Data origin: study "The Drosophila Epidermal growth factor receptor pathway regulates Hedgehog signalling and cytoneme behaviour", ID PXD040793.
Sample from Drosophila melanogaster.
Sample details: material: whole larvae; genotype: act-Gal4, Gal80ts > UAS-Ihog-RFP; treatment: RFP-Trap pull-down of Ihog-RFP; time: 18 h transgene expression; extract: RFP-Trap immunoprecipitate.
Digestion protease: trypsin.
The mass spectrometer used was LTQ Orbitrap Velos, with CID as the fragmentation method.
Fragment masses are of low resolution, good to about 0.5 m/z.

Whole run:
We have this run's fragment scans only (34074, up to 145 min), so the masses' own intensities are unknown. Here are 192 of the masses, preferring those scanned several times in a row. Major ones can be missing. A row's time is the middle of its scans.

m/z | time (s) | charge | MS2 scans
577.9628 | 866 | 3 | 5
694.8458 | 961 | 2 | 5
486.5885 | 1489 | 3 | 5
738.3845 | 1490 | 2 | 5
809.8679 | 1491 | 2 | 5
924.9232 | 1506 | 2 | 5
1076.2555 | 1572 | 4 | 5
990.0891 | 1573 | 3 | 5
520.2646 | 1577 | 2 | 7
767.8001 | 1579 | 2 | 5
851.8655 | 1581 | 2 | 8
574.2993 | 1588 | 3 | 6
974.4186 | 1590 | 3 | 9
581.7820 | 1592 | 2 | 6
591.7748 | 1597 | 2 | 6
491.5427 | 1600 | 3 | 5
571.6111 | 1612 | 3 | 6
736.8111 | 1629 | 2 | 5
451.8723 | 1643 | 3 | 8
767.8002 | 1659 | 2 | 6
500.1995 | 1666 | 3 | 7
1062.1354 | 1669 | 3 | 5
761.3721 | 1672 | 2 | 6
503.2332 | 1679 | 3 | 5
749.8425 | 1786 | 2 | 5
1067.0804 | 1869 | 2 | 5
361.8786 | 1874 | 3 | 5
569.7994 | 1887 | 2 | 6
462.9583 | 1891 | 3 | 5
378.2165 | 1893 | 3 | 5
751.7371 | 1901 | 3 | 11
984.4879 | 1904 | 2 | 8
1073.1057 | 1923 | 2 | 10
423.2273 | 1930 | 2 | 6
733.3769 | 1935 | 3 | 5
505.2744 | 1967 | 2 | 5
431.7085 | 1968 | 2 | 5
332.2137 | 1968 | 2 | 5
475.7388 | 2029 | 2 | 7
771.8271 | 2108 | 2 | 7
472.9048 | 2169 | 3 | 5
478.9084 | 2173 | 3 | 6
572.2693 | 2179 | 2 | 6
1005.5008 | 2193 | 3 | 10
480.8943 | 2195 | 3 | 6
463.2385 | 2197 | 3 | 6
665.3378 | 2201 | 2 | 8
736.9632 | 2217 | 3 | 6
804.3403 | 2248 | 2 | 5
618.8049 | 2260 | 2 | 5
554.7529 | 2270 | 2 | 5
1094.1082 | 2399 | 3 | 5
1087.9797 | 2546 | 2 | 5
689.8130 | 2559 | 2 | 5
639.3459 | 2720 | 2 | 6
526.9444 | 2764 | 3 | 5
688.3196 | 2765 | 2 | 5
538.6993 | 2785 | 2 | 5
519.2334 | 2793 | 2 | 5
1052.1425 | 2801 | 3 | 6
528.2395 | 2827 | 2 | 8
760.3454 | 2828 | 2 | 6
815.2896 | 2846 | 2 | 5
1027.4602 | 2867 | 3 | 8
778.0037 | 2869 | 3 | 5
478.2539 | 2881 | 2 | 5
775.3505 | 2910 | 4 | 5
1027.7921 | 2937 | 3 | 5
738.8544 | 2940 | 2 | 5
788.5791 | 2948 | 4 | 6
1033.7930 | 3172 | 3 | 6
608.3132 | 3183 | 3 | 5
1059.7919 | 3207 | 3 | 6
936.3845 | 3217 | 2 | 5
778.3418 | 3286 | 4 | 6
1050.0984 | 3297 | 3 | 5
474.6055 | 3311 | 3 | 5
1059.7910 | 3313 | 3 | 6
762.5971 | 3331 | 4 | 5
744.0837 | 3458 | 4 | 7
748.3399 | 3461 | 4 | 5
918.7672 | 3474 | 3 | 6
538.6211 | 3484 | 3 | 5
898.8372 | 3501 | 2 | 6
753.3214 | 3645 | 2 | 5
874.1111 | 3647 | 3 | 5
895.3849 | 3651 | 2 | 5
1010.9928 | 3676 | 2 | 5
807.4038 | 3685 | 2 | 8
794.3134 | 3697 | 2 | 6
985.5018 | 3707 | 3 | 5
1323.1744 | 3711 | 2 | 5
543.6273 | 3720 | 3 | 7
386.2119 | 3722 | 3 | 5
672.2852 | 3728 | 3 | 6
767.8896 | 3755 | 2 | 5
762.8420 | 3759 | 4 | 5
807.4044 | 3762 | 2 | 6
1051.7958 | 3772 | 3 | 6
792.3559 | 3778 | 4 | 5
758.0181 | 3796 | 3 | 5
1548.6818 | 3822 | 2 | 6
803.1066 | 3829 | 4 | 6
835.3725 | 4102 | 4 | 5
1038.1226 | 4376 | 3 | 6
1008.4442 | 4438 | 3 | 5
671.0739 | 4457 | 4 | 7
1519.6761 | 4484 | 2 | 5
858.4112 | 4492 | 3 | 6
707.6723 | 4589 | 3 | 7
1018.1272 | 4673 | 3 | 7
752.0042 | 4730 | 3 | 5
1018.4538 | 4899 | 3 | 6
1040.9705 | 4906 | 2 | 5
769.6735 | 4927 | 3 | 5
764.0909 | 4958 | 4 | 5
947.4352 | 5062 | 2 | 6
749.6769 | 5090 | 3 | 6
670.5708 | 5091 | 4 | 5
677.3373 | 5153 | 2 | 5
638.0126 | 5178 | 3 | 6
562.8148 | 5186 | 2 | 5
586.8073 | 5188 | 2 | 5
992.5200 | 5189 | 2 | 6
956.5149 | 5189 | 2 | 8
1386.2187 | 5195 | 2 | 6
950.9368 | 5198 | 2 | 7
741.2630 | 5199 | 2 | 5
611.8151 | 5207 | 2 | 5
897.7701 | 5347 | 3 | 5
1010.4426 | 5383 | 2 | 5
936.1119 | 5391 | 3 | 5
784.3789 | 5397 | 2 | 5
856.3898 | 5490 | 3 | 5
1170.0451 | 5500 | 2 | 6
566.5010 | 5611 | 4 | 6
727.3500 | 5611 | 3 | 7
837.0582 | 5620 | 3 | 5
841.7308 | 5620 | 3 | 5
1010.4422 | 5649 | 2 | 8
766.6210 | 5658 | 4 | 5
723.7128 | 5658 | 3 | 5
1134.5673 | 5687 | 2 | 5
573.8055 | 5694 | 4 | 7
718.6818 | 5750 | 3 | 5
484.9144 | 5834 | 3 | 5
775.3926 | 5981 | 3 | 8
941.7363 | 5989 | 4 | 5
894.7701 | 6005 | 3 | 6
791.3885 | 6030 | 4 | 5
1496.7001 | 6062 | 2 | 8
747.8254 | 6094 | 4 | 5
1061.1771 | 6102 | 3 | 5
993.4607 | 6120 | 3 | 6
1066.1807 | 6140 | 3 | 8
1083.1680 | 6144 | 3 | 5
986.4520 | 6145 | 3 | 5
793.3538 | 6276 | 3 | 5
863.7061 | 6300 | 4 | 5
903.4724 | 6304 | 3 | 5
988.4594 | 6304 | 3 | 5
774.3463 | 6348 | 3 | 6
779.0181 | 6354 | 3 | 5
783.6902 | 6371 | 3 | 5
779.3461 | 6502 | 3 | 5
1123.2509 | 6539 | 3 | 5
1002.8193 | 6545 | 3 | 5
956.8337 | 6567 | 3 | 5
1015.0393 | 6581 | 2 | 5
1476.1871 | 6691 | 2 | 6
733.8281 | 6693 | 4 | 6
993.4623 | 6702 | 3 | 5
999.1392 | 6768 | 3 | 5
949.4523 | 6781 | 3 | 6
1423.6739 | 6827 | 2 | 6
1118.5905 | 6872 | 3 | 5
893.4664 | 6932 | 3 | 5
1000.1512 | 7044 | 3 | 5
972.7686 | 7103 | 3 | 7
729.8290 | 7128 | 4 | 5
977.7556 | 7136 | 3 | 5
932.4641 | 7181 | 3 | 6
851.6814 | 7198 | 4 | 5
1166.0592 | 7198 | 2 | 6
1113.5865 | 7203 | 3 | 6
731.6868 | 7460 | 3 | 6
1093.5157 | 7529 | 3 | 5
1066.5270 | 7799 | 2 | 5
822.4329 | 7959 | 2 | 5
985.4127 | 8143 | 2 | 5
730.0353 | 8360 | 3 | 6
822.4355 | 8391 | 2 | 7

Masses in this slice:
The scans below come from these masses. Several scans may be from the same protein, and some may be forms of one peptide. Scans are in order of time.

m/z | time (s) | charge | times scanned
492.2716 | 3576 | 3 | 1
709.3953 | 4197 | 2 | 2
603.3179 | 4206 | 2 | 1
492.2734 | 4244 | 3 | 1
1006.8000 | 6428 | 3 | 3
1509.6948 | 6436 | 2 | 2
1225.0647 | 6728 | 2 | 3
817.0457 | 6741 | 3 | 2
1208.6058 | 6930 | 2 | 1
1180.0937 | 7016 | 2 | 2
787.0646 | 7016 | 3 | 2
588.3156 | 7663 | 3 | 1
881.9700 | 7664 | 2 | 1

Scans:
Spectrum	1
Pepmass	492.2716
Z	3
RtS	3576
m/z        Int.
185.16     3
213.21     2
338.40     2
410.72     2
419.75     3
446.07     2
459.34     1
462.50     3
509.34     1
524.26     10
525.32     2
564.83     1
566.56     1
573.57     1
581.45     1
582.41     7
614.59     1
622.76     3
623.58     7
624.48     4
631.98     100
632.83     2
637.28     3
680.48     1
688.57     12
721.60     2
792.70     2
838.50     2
Fragment ions: a2+ = 185.16, b2+ = 213.21, b7++ = 419.75, y4+ = 524.26, y4+ isotope = 525.32, y9++ = 582.41, y10-H2O++ = 622.76, y10++ = 631.98, y5+ = 637.28, y11++ = 688.57, b7+ = 838.50
Proposed peptide: VLVRPD(cam)TLGEYR (confidence 55%); something else (confidence 45%)
From: Interference hedgehog (ihog, Q9VM64), if the peptide is right

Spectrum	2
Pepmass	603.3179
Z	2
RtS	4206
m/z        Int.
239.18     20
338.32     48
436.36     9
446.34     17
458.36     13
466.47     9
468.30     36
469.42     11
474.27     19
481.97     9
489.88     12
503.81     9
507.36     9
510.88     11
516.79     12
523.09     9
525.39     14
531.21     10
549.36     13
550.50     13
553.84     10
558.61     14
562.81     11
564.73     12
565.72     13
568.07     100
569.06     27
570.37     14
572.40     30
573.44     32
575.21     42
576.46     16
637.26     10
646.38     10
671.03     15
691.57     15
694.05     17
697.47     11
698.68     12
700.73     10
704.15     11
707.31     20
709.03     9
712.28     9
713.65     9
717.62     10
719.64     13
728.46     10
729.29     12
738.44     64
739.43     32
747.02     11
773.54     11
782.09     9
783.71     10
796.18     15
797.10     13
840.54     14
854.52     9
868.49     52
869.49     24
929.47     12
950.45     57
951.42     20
Fragment ions: b2-NH3+ = 239.18, y2+ = 338.32, b4+ = 468.30, b4+ isotope = 469.42, y9++ = 553.84, y5+ = 637.26, y6+ = 738.44, b8+ = 868.49, b8+ isotope = 869.49, y8+ = 950.45, y8+ isotope = 951.42
Proposed peptide: VRPDTLGEYR (confidence 99%)
From: Interference hedgehog (ihog, Q9VM64)

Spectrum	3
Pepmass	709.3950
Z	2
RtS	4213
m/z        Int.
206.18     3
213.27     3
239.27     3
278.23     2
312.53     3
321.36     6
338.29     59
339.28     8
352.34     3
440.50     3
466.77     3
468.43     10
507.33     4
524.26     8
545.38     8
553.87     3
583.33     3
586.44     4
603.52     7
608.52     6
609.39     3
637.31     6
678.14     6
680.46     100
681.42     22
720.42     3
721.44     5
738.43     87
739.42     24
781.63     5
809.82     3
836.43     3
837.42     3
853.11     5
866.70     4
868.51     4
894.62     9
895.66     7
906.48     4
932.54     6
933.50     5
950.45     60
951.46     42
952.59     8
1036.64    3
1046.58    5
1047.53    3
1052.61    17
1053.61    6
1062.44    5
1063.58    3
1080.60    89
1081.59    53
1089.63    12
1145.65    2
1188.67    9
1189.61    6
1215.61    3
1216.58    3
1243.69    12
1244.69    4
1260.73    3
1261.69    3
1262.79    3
Compared with scan 2, this peptide measures about 212.15 Da heavier. Recurring here: scan 2's y2+, y5+, y6+, y8+ and y9++. Shifted by that mass: that scan's b4+ to 680.46 (b6+ here), b8+ to 1080.60 (b10+ here).
Fragment ions: b2+ = 213.27, y2+ = 338.29, b4+ = 468.43, y4-NH3+ = 507.33, y4+ = 524.26, y9++ = 553.87, y10++ = 603.52, y5+ = 637.31, b6+ = 680.46, b6+ isotope = 681.42, y6-H2O+ = 720.42, y6-NH3+ = 721.44, y6+ = 738.43, y6+ isotope = 739.42, y7-NH3+ = 836.43, b8+ = 894.62, y8-H2O+ = 932.54, y8+ = 950.45, y8+ isotope = 951.46, a10+ = 1052.61, b10+ = 1080.60, b10+ isotope = 1081.59, y9-NH3+ = 1089.63, y10-NH3+ = 1188.67, y10-NH3+ isotope = 1189.61, b11+ = 1243.69, b11+ isotope = 1244.69
Proposed peptide: VLVRPDTLGEYR (confidence 99%)
From: Interference hedgehog (ihog, Q9VM64)

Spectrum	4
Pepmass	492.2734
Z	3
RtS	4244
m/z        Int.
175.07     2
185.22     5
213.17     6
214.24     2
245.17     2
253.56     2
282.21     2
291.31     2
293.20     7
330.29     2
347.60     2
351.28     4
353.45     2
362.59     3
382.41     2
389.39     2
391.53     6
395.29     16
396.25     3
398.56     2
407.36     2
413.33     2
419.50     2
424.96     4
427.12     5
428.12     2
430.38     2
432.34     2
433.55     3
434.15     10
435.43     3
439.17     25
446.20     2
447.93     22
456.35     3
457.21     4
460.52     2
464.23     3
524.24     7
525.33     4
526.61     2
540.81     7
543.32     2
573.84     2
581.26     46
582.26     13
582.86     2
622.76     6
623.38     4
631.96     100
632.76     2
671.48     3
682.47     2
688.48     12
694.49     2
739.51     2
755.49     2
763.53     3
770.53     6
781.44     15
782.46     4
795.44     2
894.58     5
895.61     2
Fragment ions: none made
Proposed peptide: no confident match

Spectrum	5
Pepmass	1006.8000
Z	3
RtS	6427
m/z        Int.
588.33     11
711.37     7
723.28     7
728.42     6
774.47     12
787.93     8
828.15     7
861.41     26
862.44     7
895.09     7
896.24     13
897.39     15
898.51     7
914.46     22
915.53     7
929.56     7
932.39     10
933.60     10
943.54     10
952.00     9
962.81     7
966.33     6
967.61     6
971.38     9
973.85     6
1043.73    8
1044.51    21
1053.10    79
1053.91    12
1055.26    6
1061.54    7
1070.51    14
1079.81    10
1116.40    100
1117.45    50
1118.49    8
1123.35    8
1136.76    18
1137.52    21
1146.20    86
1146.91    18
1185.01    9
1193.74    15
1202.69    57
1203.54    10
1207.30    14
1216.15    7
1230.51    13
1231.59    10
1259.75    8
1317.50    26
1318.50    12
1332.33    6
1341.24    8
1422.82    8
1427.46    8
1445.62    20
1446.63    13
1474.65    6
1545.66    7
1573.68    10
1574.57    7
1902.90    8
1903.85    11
Fragment ions: y4+ = 588.33, b8-NH3+ = 711.37, y12++ = 723.28, b8+ = 728.42, y5+ = 774.47, y6+ = 861.41, y6+ isotope = 862.44, b17++ = 895.09, b9-NH3+ = 897.39, b9-NH3+ isotope = 898.51, b9+ = 914.46, b9+ isotope = 915.53, y16++ = 929.56, y7+ = 932.39, b18++ = 952.00, y18++ = 1053.10, b21-H2O++ = 1070.51, b21++ = 1079.81, y9+ = 1116.40, y9+ isotope = 1117.45, b22++ = 1123.35, y19++ = 1146.20, y20-H2O++ = 1193.74, y20++ = 1202.69, b23-H2O++ = 1207.30, b23++ = 1216.15, y10+ = 1230.51, y10+ isotope = 1231.59, b24++ = 1259.75, y11+ = 1317.50, y11+ isotope = 1318.50, b25-H2O++ = 1332.33, b25++ = 1341.24, b26++ = 1422.82, y12+ = 1445.62, y12+ isotope = 1446.63, b14+ = 1474.65, b15+ = 1573.68, b15+ isotope = 1574.57, b18+ = 1902.90, b18+ isotope = 1903.85
Proposed peptide: VSAGNSVLWSC(cam)GQQVQSNPSASWSYYR (confidence 99%)
From: Interference hedgehog (ihog, Q9VM64)

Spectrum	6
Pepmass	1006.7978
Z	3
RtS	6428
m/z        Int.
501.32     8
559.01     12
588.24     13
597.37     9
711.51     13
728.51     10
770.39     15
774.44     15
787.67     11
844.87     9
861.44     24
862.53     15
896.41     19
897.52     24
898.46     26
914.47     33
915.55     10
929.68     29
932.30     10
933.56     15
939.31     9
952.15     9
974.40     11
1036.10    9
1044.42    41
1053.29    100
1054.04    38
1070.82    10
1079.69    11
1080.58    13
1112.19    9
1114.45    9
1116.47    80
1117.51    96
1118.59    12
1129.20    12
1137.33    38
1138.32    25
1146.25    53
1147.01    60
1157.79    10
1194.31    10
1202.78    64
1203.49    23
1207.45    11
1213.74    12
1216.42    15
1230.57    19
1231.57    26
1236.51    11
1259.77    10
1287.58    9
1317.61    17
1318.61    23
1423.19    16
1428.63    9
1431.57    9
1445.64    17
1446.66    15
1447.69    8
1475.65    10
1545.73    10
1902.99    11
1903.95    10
Same precursor as scan 5 and at about the same time. The peaks in common include that scan's y9+, y10+, y11+, y12+, y16++, y18++, y19++ and y20++.
Fragment ions: y3+ = 501.32, y9++ = 559.01, y4+ = 588.24, b7-H2O+ = 597.37, b8+ = 728.51, y5+ = 774.44, b15++ = 787.67, y6+ = 861.44, y6+ isotope = 862.53, b9-H2O+ = 896.41, b9-NH3+ = 897.52, b9+ = 914.47, b9+ isotope = 915.55, y16++ = 929.68, y7+ = 932.30, b18++ = 952.15, y18++ = 1053.29, b21++ = 1079.69, y9+ = 1116.47, y19++ = 1146.25, y20++ = 1202.78, y10+ = 1230.57, b24++ = 1259.77, y11+ = 1317.61, y12-NH3+ = 1428.63, y12+ = 1445.64, y12+ isotope = 1446.66, b18+ = 1902.99, b18+ isotope = 1903.95
Proposed peptide: VSAGNSVLWSC(cam)GQQVQSNPSASWSYYR (confidence 99%)
From: Interference hedgehog (ihog, Q9VM64)

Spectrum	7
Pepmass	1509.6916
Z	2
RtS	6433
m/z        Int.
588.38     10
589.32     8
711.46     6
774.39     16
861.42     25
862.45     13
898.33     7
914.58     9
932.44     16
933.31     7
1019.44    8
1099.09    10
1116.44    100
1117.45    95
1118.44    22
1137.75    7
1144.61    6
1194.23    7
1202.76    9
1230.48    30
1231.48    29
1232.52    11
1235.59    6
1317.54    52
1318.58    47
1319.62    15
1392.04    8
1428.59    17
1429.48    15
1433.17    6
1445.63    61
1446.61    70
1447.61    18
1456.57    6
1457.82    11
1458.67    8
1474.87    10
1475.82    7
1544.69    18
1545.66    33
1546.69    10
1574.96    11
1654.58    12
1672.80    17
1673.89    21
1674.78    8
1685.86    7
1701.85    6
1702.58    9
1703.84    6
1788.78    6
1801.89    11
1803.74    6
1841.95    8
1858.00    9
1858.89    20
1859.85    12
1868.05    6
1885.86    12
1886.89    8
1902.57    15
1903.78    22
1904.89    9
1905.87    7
Same neutral mass as scan 6, in a different charge state and at about the same time. The peaks in common include scan 6's y5+, y6+, y7+, y9+, y10+, y11+, y12+ and y20++.
Fragment ions: y4+ = 588.38, b8-NH3+ = 711.46, y5+ = 774.39, y6+ = 861.42, y6+ isotope = 862.45, b9+ = 914.58, y7+ = 932.44, y7+ isotope = 933.31, y8+ = 1019.44, y9+ = 1116.44, b11-NH3+ = 1144.61, y20++ = 1202.76, y10+ = 1230.48, y10+ isotope = 1231.48, y11+ = 1317.54, y11+ isotope = 1318.58, y12-NH3+ = 1428.59, y12-NH3+ isotope = 1429.48, y12+ = 1445.63, b14-H2O+ = 1456.57, y13+ = 1544.69, y14+ = 1672.80, b16+ = 1701.85, b17+ = 1788.78, y16+ = 1858.00, b18-NH3+ = 1885.86, b18-NH3+ isotope = 1886.89
Proposed peptide: VSAGNSVLWSC(cam)GQQVQSNPSASWSYYR (confidence 99%)
From: Interference hedgehog (ihog, Q9VM64)

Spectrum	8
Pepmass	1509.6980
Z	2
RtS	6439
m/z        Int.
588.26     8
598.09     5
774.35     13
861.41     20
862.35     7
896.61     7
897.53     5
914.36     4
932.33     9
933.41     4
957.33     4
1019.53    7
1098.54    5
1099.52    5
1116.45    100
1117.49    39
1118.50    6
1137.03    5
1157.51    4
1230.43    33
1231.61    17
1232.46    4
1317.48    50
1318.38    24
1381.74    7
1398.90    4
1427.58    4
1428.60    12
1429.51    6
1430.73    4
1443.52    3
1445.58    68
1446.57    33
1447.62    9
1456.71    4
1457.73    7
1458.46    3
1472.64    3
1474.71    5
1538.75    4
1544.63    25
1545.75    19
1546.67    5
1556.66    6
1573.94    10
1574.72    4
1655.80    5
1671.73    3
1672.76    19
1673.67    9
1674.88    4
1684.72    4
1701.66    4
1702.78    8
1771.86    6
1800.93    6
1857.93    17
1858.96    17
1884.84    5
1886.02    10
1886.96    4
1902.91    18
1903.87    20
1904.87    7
Same neutral mass as scan 5, in a different charge state and at about the same time. Recurring here: that scan's y4+, y5+, y6+, y7+, y9+, y10+, y11+ and y12+.
Fragment ions: y4+ = 588.26, y5+ = 774.35, y6+ = 861.41, y6+ isotope = 862.35, y7+ = 932.33, y7+ isotope = 933.41, y8+ = 1019.53, y9-H2O+ = 1098.54, y9+ = 1116.45, y9+ isotope = 1117.49, y19-H2O++ = 1137.03, y10+ = 1230.43, y10+ isotope = 1231.61, y11+ = 1317.48, y11+ isotope = 1318.38, y12-H2O+ = 1427.58, y12-NH3+ = 1428.60, y12-NH3+ isotope = 1429.51, y12+ = 1445.58, y12+ isotope = 1446.57, b14-H2O+ = 1456.71, b14-NH3+ = 1457.73, b14+ = 1474.71, y13+ = 1544.63, y13+ isotope = 1545.75, b15-NH3+ = 1556.66, y14-NH3+ = 1655.80, y14+ = 1672.76, y14+ isotope = 1673.67, b16-NH3+ = 1684.72, b16+ = 1701.66, b17-NH3+ = 1771.86, y15+ = 1800.93, y16+ = 1857.93, y16+ isotope = 1858.96, b18-H2O+ = 1884.84, b18+ = 1902.91, b18+ isotope = 1903.87
Proposed peptide: VSAGNSVLWSC(cam)GQQVQSNPSASWSYYR (confidence 99%)
From: Interference hedgehog (ihog, Q9VM64)

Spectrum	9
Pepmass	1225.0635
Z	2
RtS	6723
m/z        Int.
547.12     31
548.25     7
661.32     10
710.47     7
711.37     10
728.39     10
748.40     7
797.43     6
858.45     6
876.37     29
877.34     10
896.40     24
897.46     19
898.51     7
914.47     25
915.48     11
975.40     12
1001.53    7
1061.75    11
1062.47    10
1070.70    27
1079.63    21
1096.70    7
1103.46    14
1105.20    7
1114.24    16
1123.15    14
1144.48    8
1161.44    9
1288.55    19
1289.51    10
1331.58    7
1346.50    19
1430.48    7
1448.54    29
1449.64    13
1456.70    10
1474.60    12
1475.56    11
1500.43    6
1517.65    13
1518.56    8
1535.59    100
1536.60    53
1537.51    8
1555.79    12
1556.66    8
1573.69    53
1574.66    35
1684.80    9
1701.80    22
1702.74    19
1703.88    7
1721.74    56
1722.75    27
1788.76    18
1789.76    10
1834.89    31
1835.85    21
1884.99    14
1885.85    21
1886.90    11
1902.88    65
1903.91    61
Against scan 7, this peptide measures about 569.26 Da lighter. Shared peaks include scan 7's b9+, b16+ and b17+. Shifted by that mass: scan 7's y9+ to 547.12 (y5+ here), y10+ to 661.32 (y6+ here), y11+ to 748.40 (y7+ here), y12+ to 876.37 (y8+ here), y13+ to 975.40 (y9+ here).
Fragment ions: y5+ = 547.12, y5+ isotope = 548.25, y6+ = 661.32, b8-H2O+ = 710.47, b8-NH3+ = 711.37, b8+ = 728.39, y7+ = 748.40, y8-H2O+ = 858.45, y8+ = 876.37, y8+ isotope = 877.34, b9-H2O+ = 896.40, b9+ = 914.47, b9+ isotope = 915.48, y9+ = 975.40, b10+ = 1001.53, y10+ = 1103.46, b11-NH3+ = 1144.48, b11+ = 1161.44, y12+ = 1288.55, y12+ isotope = 1289.51, b13+ = 1346.50, y13-H2O+ = 1430.48, y13+ = 1448.54, y13+ isotope = 1449.64, b14-H2O+ = 1456.70, b14+ = 1474.60, b14+ isotope = 1475.56, y14-H2O+ = 1517.65, y14+ = 1535.59, y14+ isotope = 1536.60, b15-H2O+ = 1555.79, b15+ = 1573.69, b15+ isotope = 1574.66, b16-NH3+ = 1684.80, b16+ = 1701.80, b16+ isotope = 1702.74, y15+ = 1721.74, y15+ isotope = 1722.75, b17+ = 1788.76, b17+ isotope = 1789.76, y16+ = 1834.89, y16+ isotope = 1835.85, b18-NH3+ = 1885.85, b18-NH3+ isotope = 1886.90, b18+ = 1902.88, b18+ isotope = 1903.91
Proposed peptide: VSAGNSVLWSC(cam)GQQVQSNPSASW (confidence 99%)
From: Interference hedgehog (ihog, Q9VM64)

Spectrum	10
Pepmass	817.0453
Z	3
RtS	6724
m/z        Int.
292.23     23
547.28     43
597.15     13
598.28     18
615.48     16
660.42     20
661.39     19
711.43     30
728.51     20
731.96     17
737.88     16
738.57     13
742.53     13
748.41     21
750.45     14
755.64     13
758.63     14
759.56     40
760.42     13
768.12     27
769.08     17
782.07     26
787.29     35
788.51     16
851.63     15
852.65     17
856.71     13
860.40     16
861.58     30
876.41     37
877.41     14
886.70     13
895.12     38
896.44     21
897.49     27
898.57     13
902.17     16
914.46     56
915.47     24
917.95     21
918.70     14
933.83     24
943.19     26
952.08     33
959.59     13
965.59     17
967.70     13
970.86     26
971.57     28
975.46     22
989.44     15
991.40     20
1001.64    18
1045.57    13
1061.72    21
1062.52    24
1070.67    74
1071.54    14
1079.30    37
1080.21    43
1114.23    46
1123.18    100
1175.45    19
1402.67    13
The same neutral mass as scan 9, at another charge and at about the same time. Shared peaks include scan 9's b8+, b9+, b10+, y5+, y7+, y8+ and y9+.
Fragment ions: y2+ = 292.23, y5+ = 547.28, b7-NH3+ = 598.28, b8-NH3+ = 711.43, b8+ = 728.51, b14++ = 737.88, y7+ = 748.41, b15++ = 787.29, b16++ = 851.63, y8+ = 876.41, y8+ isotope = 877.41, b17++ = 895.12, b9-H2O+ = 896.44, b9-NH3+ = 897.49, b9-NH3+ isotope = 898.57, b9+ = 914.46, b9+ isotope = 915.47, b18-H2O++ = 943.19, b18++ = 952.08, y9+ = 975.46, b10+ = 1001.64, b21-H2O++ = 1070.67, b21++ = 1079.30, b22-H2O++ = 1114.23, b22++ = 1123.18
Proposed peptide: VSAGNSVLWSC(cam)GQQVQSNPSASW (confidence 90%)
From: Interference hedgehog (ihog, Q9VM64)

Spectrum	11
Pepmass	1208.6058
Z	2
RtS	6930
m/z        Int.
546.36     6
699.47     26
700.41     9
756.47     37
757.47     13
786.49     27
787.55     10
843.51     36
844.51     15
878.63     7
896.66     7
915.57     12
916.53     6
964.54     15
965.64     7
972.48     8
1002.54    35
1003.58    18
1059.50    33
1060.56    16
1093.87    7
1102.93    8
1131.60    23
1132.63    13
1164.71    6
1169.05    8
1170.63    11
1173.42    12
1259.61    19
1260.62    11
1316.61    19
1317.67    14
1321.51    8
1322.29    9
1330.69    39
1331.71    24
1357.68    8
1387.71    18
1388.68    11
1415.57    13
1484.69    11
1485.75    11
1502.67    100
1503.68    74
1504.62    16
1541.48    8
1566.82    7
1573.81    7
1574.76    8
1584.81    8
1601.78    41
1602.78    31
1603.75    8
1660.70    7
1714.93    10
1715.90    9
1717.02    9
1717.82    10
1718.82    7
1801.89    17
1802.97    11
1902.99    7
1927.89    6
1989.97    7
Fragment ions: y5+ = 699.47, y5+ isotope = 700.41, y6+ = 786.49, y6+ isotope = 787.55, b9-H2O+ = 896.66, y7+ = 915.57, y7+ isotope = 916.53, y8+ = 1002.54, y8+ isotope = 1003.58, y9+ = 1131.60, y9+ isotope = 1132.63, y10+ = 1259.61, y10+ isotope = 1260.62, y11+ = 1330.69, y11+ isotope = 1331.71, y12-H2O+ or b14-NH3+ = 1484.69, y12-NH3+ = 1485.75, y12+ = 1502.67, y12+ isotope = 1503.68, y13-NH3+ = 1584.81, y13+ = 1601.78, y13+ isotope = 1602.78, y14+ = 1714.93, y14+ isotope = 1715.90, y15+ = 1801.89, y15+ isotope = 1802.97, y16+ = 1902.99, b18+ = 1927.89, y17+ = 1989.97
Proposed peptide: LELASTSLVD(cam)AQESESPLQWR (confidence 25%); LELASTSLVDAQESE(cam)SPLQWR (confidence 10%); something else (confidence 65%)
From: Interference hedgehog (ihog, Q9VM64), if the peptide is right

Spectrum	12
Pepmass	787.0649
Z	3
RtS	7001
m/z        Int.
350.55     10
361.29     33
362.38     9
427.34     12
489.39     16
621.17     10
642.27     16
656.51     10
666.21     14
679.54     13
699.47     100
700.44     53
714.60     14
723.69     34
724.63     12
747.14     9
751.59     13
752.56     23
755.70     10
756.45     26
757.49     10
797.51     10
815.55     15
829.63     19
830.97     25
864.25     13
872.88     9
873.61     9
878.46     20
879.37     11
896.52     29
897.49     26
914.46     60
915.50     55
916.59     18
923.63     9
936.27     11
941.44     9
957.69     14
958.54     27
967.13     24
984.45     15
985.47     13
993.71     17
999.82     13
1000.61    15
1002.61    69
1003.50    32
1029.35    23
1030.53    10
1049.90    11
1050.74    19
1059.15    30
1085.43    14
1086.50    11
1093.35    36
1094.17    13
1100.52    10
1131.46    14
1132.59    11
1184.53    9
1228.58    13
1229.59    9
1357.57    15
Fragment ions: y2+ = 361.29, y2+ isotope = 362.38, b4+ = 427.34, y3+ = 489.39, y11++ = 666.21, b13++ = 679.54, y5+ = 699.47, y5+ isotope = 700.44, y12++ = 723.69, b8-H2O+ = 797.51, b8+ = 815.55, y14++ = 829.63, b16++ = 830.97, b9+ or y16-H2O++ = 914.46, y7+ = 915.50, y7+ isotope = 916.59, y16++ = 923.63, b18++ = 936.27, y17++ = 967.13, y8+ = 1002.61, y8+ isotope = 1003.50, y19++ = 1059.15, b20++ = 1093.35
Proposed peptide: LELASTSLVDAQESESPLQWR (confidence 99%)
From: Interference hedgehog (ihog, Q9VM64)

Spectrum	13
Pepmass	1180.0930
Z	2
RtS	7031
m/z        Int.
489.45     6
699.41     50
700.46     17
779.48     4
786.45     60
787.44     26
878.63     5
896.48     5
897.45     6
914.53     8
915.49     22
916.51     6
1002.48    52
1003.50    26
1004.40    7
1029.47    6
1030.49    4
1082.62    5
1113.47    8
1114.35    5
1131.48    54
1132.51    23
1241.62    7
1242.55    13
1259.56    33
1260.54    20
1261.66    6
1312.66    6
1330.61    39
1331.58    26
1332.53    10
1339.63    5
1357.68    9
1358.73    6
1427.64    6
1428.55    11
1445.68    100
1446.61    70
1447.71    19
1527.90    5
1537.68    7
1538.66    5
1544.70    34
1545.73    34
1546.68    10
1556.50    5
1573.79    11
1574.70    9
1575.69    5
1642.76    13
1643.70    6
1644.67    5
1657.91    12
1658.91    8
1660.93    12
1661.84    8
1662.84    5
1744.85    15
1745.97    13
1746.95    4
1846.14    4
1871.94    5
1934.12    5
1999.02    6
Same neutral mass as scan 12, at another charge. Recurring here: that scan's y3+, y5+, y7+ and y8+.
Fragment ions: y3+ = 489.45, y5+ = 699.41, y5+ isotope = 700.46, y6+ = 786.45, b9-H2O+ = 896.48, y7-H2O+ = 897.45, b9+ = 914.53, y7+ = 915.49, y7+ isotope = 916.51, y8+ = 1002.48, y8+ isotope = 1003.50, b10+ = 1029.47, b10+ isotope = 1030.49, b11-H2O+ = 1082.62, y9-H2O+ = 1113.47, y9-H2O+ isotope = 1114.35, y9+ = 1131.48, y9+ isotope = 1132.51, y10-H2O+ = 1241.62, y10-NH3+ = 1242.55, y10+ = 1259.56, y10+ isotope = 1260.54, y11-H2O+ = 1312.66, y11+ = 1330.61, y11+ isotope = 1331.58, b13-H2O+ = 1339.63, b13+ = 1357.68, b13+ isotope = 1358.73, y12-NH3+ = 1428.55, y12+ = 1445.68, y12+ isotope = 1446.61, y13+ = 1544.70, y13+ isotope = 1545.73, b15+ = 1573.79, b15+ isotope = 1574.70, b16-H2O+ = 1642.76, y14+ = 1657.91, y14+ isotope = 1658.91, b16+ = 1660.93, b16+ isotope = 1661.84, y15+ = 1744.85, y15+ isotope = 1745.97, b19+ = 1999.02
Proposed peptide: LELASTSLVDAQESESPLQWR (confidence 99%)
From: Interference hedgehog (ihog, Q9VM64)

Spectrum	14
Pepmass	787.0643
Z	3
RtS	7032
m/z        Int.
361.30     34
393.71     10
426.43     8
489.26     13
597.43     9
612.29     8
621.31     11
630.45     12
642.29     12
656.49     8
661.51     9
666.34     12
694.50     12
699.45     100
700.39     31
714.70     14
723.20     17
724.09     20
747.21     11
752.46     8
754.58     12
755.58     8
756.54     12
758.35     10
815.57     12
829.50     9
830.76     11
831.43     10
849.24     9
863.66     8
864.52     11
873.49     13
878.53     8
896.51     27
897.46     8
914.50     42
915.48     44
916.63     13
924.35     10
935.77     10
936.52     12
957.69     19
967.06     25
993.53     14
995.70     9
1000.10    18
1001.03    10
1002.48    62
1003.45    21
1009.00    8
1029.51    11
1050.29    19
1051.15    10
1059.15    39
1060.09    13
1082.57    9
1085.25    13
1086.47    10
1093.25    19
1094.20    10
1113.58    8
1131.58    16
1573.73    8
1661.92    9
The same neutral mass as scan 13, in a different charge state and at about the same time. Recurring here: that scan's b9+, b10+, b15+, y3+, y5+, y7+, y8+ and y9+.
Fragment ions: y2+ = 361.30, y6++ = 393.71, y3+ = 489.26, b6-H2O+ = 597.43, y10-H2O++ = 621.31, y10++ = 630.45, y5+ = 699.45, y5+ isotope = 700.39, b14++ or y12++ = 723.20, b8+ = 815.57, y14++ = 829.50, b9-H2O+ = 896.51, b9+ = 914.50, y7+ = 915.48, y7+ isotope = 916.63, y17++ = 967.06, y18-H2O++ = 993.53, b19++ = 1000.10, y8+ = 1002.48, y8+ isotope = 1003.45, b10+ = 1029.51, y19++ = 1059.15, b11-H2O+ = 1082.57, b20++ = 1093.25, y9-H2O+ = 1113.58, y9+ = 1131.58, b15+ = 1573.73
Proposed peptide: LELASTSLVDAQESESPLQWR (confidence 99%)
From: Interference hedgehog (ihog, Q9VM64)

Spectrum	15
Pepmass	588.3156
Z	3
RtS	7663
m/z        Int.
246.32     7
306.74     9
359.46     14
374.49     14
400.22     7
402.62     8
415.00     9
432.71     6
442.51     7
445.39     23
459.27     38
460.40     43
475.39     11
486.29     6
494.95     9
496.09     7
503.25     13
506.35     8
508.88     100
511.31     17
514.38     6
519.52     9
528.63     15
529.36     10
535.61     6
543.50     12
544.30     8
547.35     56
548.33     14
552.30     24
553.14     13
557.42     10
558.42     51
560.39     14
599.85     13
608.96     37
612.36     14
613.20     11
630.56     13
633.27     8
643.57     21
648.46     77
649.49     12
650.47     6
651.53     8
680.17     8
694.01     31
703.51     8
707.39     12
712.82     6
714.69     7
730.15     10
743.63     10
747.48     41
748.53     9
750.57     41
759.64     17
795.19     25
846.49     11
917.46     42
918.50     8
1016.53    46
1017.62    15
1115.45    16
Fragment ions: y2+ = 246.32, y7++ = 374.49, b8++ = 459.27, y4+ = 460.40, b4+ = 503.25, b9++ = 508.88, y5+ = 547.35, y5+ isotope = 548.33, y11++ = 557.42, b10++ = 558.42, b11-H2O++ = 599.85, b11++ = 608.96, b12-H2O++ = 643.57, y6+ = 648.46, y6+ isotope = 649.49, b13-H2O++ = 694.01, b6+ = 707.39, y14-H2O++ = 743.63, y7+ = 747.48, y7+ isotope = 748.53, b14-H2O++ = 750.57, b14++ = 759.64, b15++ = 795.19, y8+ = 846.49, b8+ = 917.46, b8+ isotope = 918.50, b9+ = 1016.53, b9+ isotope = 1017.62
Proposed peptide: C(cam)VGWFGPLVVTSTIAR (confidence 99%)
From: Interference hedgehog (ihog, Q9VM64)

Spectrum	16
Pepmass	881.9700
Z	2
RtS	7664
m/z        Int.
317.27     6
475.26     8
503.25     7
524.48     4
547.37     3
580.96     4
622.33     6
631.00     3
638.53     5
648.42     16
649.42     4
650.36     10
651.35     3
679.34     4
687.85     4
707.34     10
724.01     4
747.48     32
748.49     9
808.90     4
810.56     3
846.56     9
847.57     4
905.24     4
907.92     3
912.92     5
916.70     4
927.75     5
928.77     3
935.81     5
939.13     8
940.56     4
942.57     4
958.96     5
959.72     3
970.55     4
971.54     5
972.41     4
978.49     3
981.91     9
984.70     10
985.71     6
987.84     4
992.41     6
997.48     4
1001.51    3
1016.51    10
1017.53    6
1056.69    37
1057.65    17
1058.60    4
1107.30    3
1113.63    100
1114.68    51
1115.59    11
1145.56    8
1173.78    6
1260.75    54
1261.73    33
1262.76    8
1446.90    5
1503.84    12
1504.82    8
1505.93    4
Same neutral mass as scan 15, at another charge and at about the same time. Recurring here: scan 15's b4+, b6+, b9+, y5+, y6+, y7+ and y8+.
Fragment ions: b3+ = 317.27, a4+ = 475.26, b4+ = 503.25, y5+ = 547.37, a5+ = 622.33, y12++ = 631.00, y6+ = 648.42, y6+ isotope = 649.42, b5+ = 650.36, b5+ isotope = 651.35, a6+ = 679.34, b6+ = 707.34, y13++ = 724.01, y7+ = 747.48, y7+ isotope = 748.49, y8+ = 846.56, y8+ isotope = 847.57, y9-NH3+ = 942.57, b9+ = 1016.51, b9+ isotope = 1017.53, y10+ = 1056.69, y10+ isotope = 1057.65, y11+ = 1113.63, y11+ isotope = 1114.68, y12+ = 1260.75, y12+ isotope = 1261.73, y13+ = 1446.90, y14+ = 1503.84, y14+ isotope = 1504.82
Proposed peptide: C(cam)VGWFGPLVVTSTIAR (confidence 99%)
From: Interference hedgehog (ihog, Q9VM64)

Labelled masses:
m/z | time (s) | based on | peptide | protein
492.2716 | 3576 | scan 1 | VLVRPD(cam)TLGEYR (uncertain) | ihog, if the peptide is right
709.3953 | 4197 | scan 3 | VLVRPDTLGEYR | ihog
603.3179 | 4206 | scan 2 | VRPDTLGEYR | ihog
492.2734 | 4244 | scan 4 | not assigned | -
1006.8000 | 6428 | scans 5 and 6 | VSAGNSVLWSC(cam)GQQVQSNPSASWSYYR | ihog
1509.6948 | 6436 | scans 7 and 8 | VSAGNSVLWSC(cam)GQQVQSNPSASWSYYR | ihog
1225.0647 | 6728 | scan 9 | VSAGNSVLWSC(cam)GQQVQSNPSASW | ihog
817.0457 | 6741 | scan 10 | VSAGNSVLWSC(cam)GQQVQSNPSASW | ihog
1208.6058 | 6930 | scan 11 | LELASTSLVD(cam)AQESESPLQWR (only a guess) | ihog, if the peptide is right
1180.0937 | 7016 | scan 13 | LELASTSLVDAQESESPLQWR | ihog
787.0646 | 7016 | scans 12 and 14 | LELASTSLVDAQESESPLQWR | ihog
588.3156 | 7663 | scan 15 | C(cam)VGWFGPLVVTSTIAR | ihog
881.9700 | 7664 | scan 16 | C(cam)VGWFGPLVVTSTIAR | ihog

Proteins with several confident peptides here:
- Scans 2, 3, 5, 6, 7, 8, 9, 10, 12, 13, 14, 15 and 16: 6 peptides of Interference hedgehog (ihog, Q9VM64). These scans cover residues 120-195 of its 886 residues. Scans 1 and 11 may belong here too.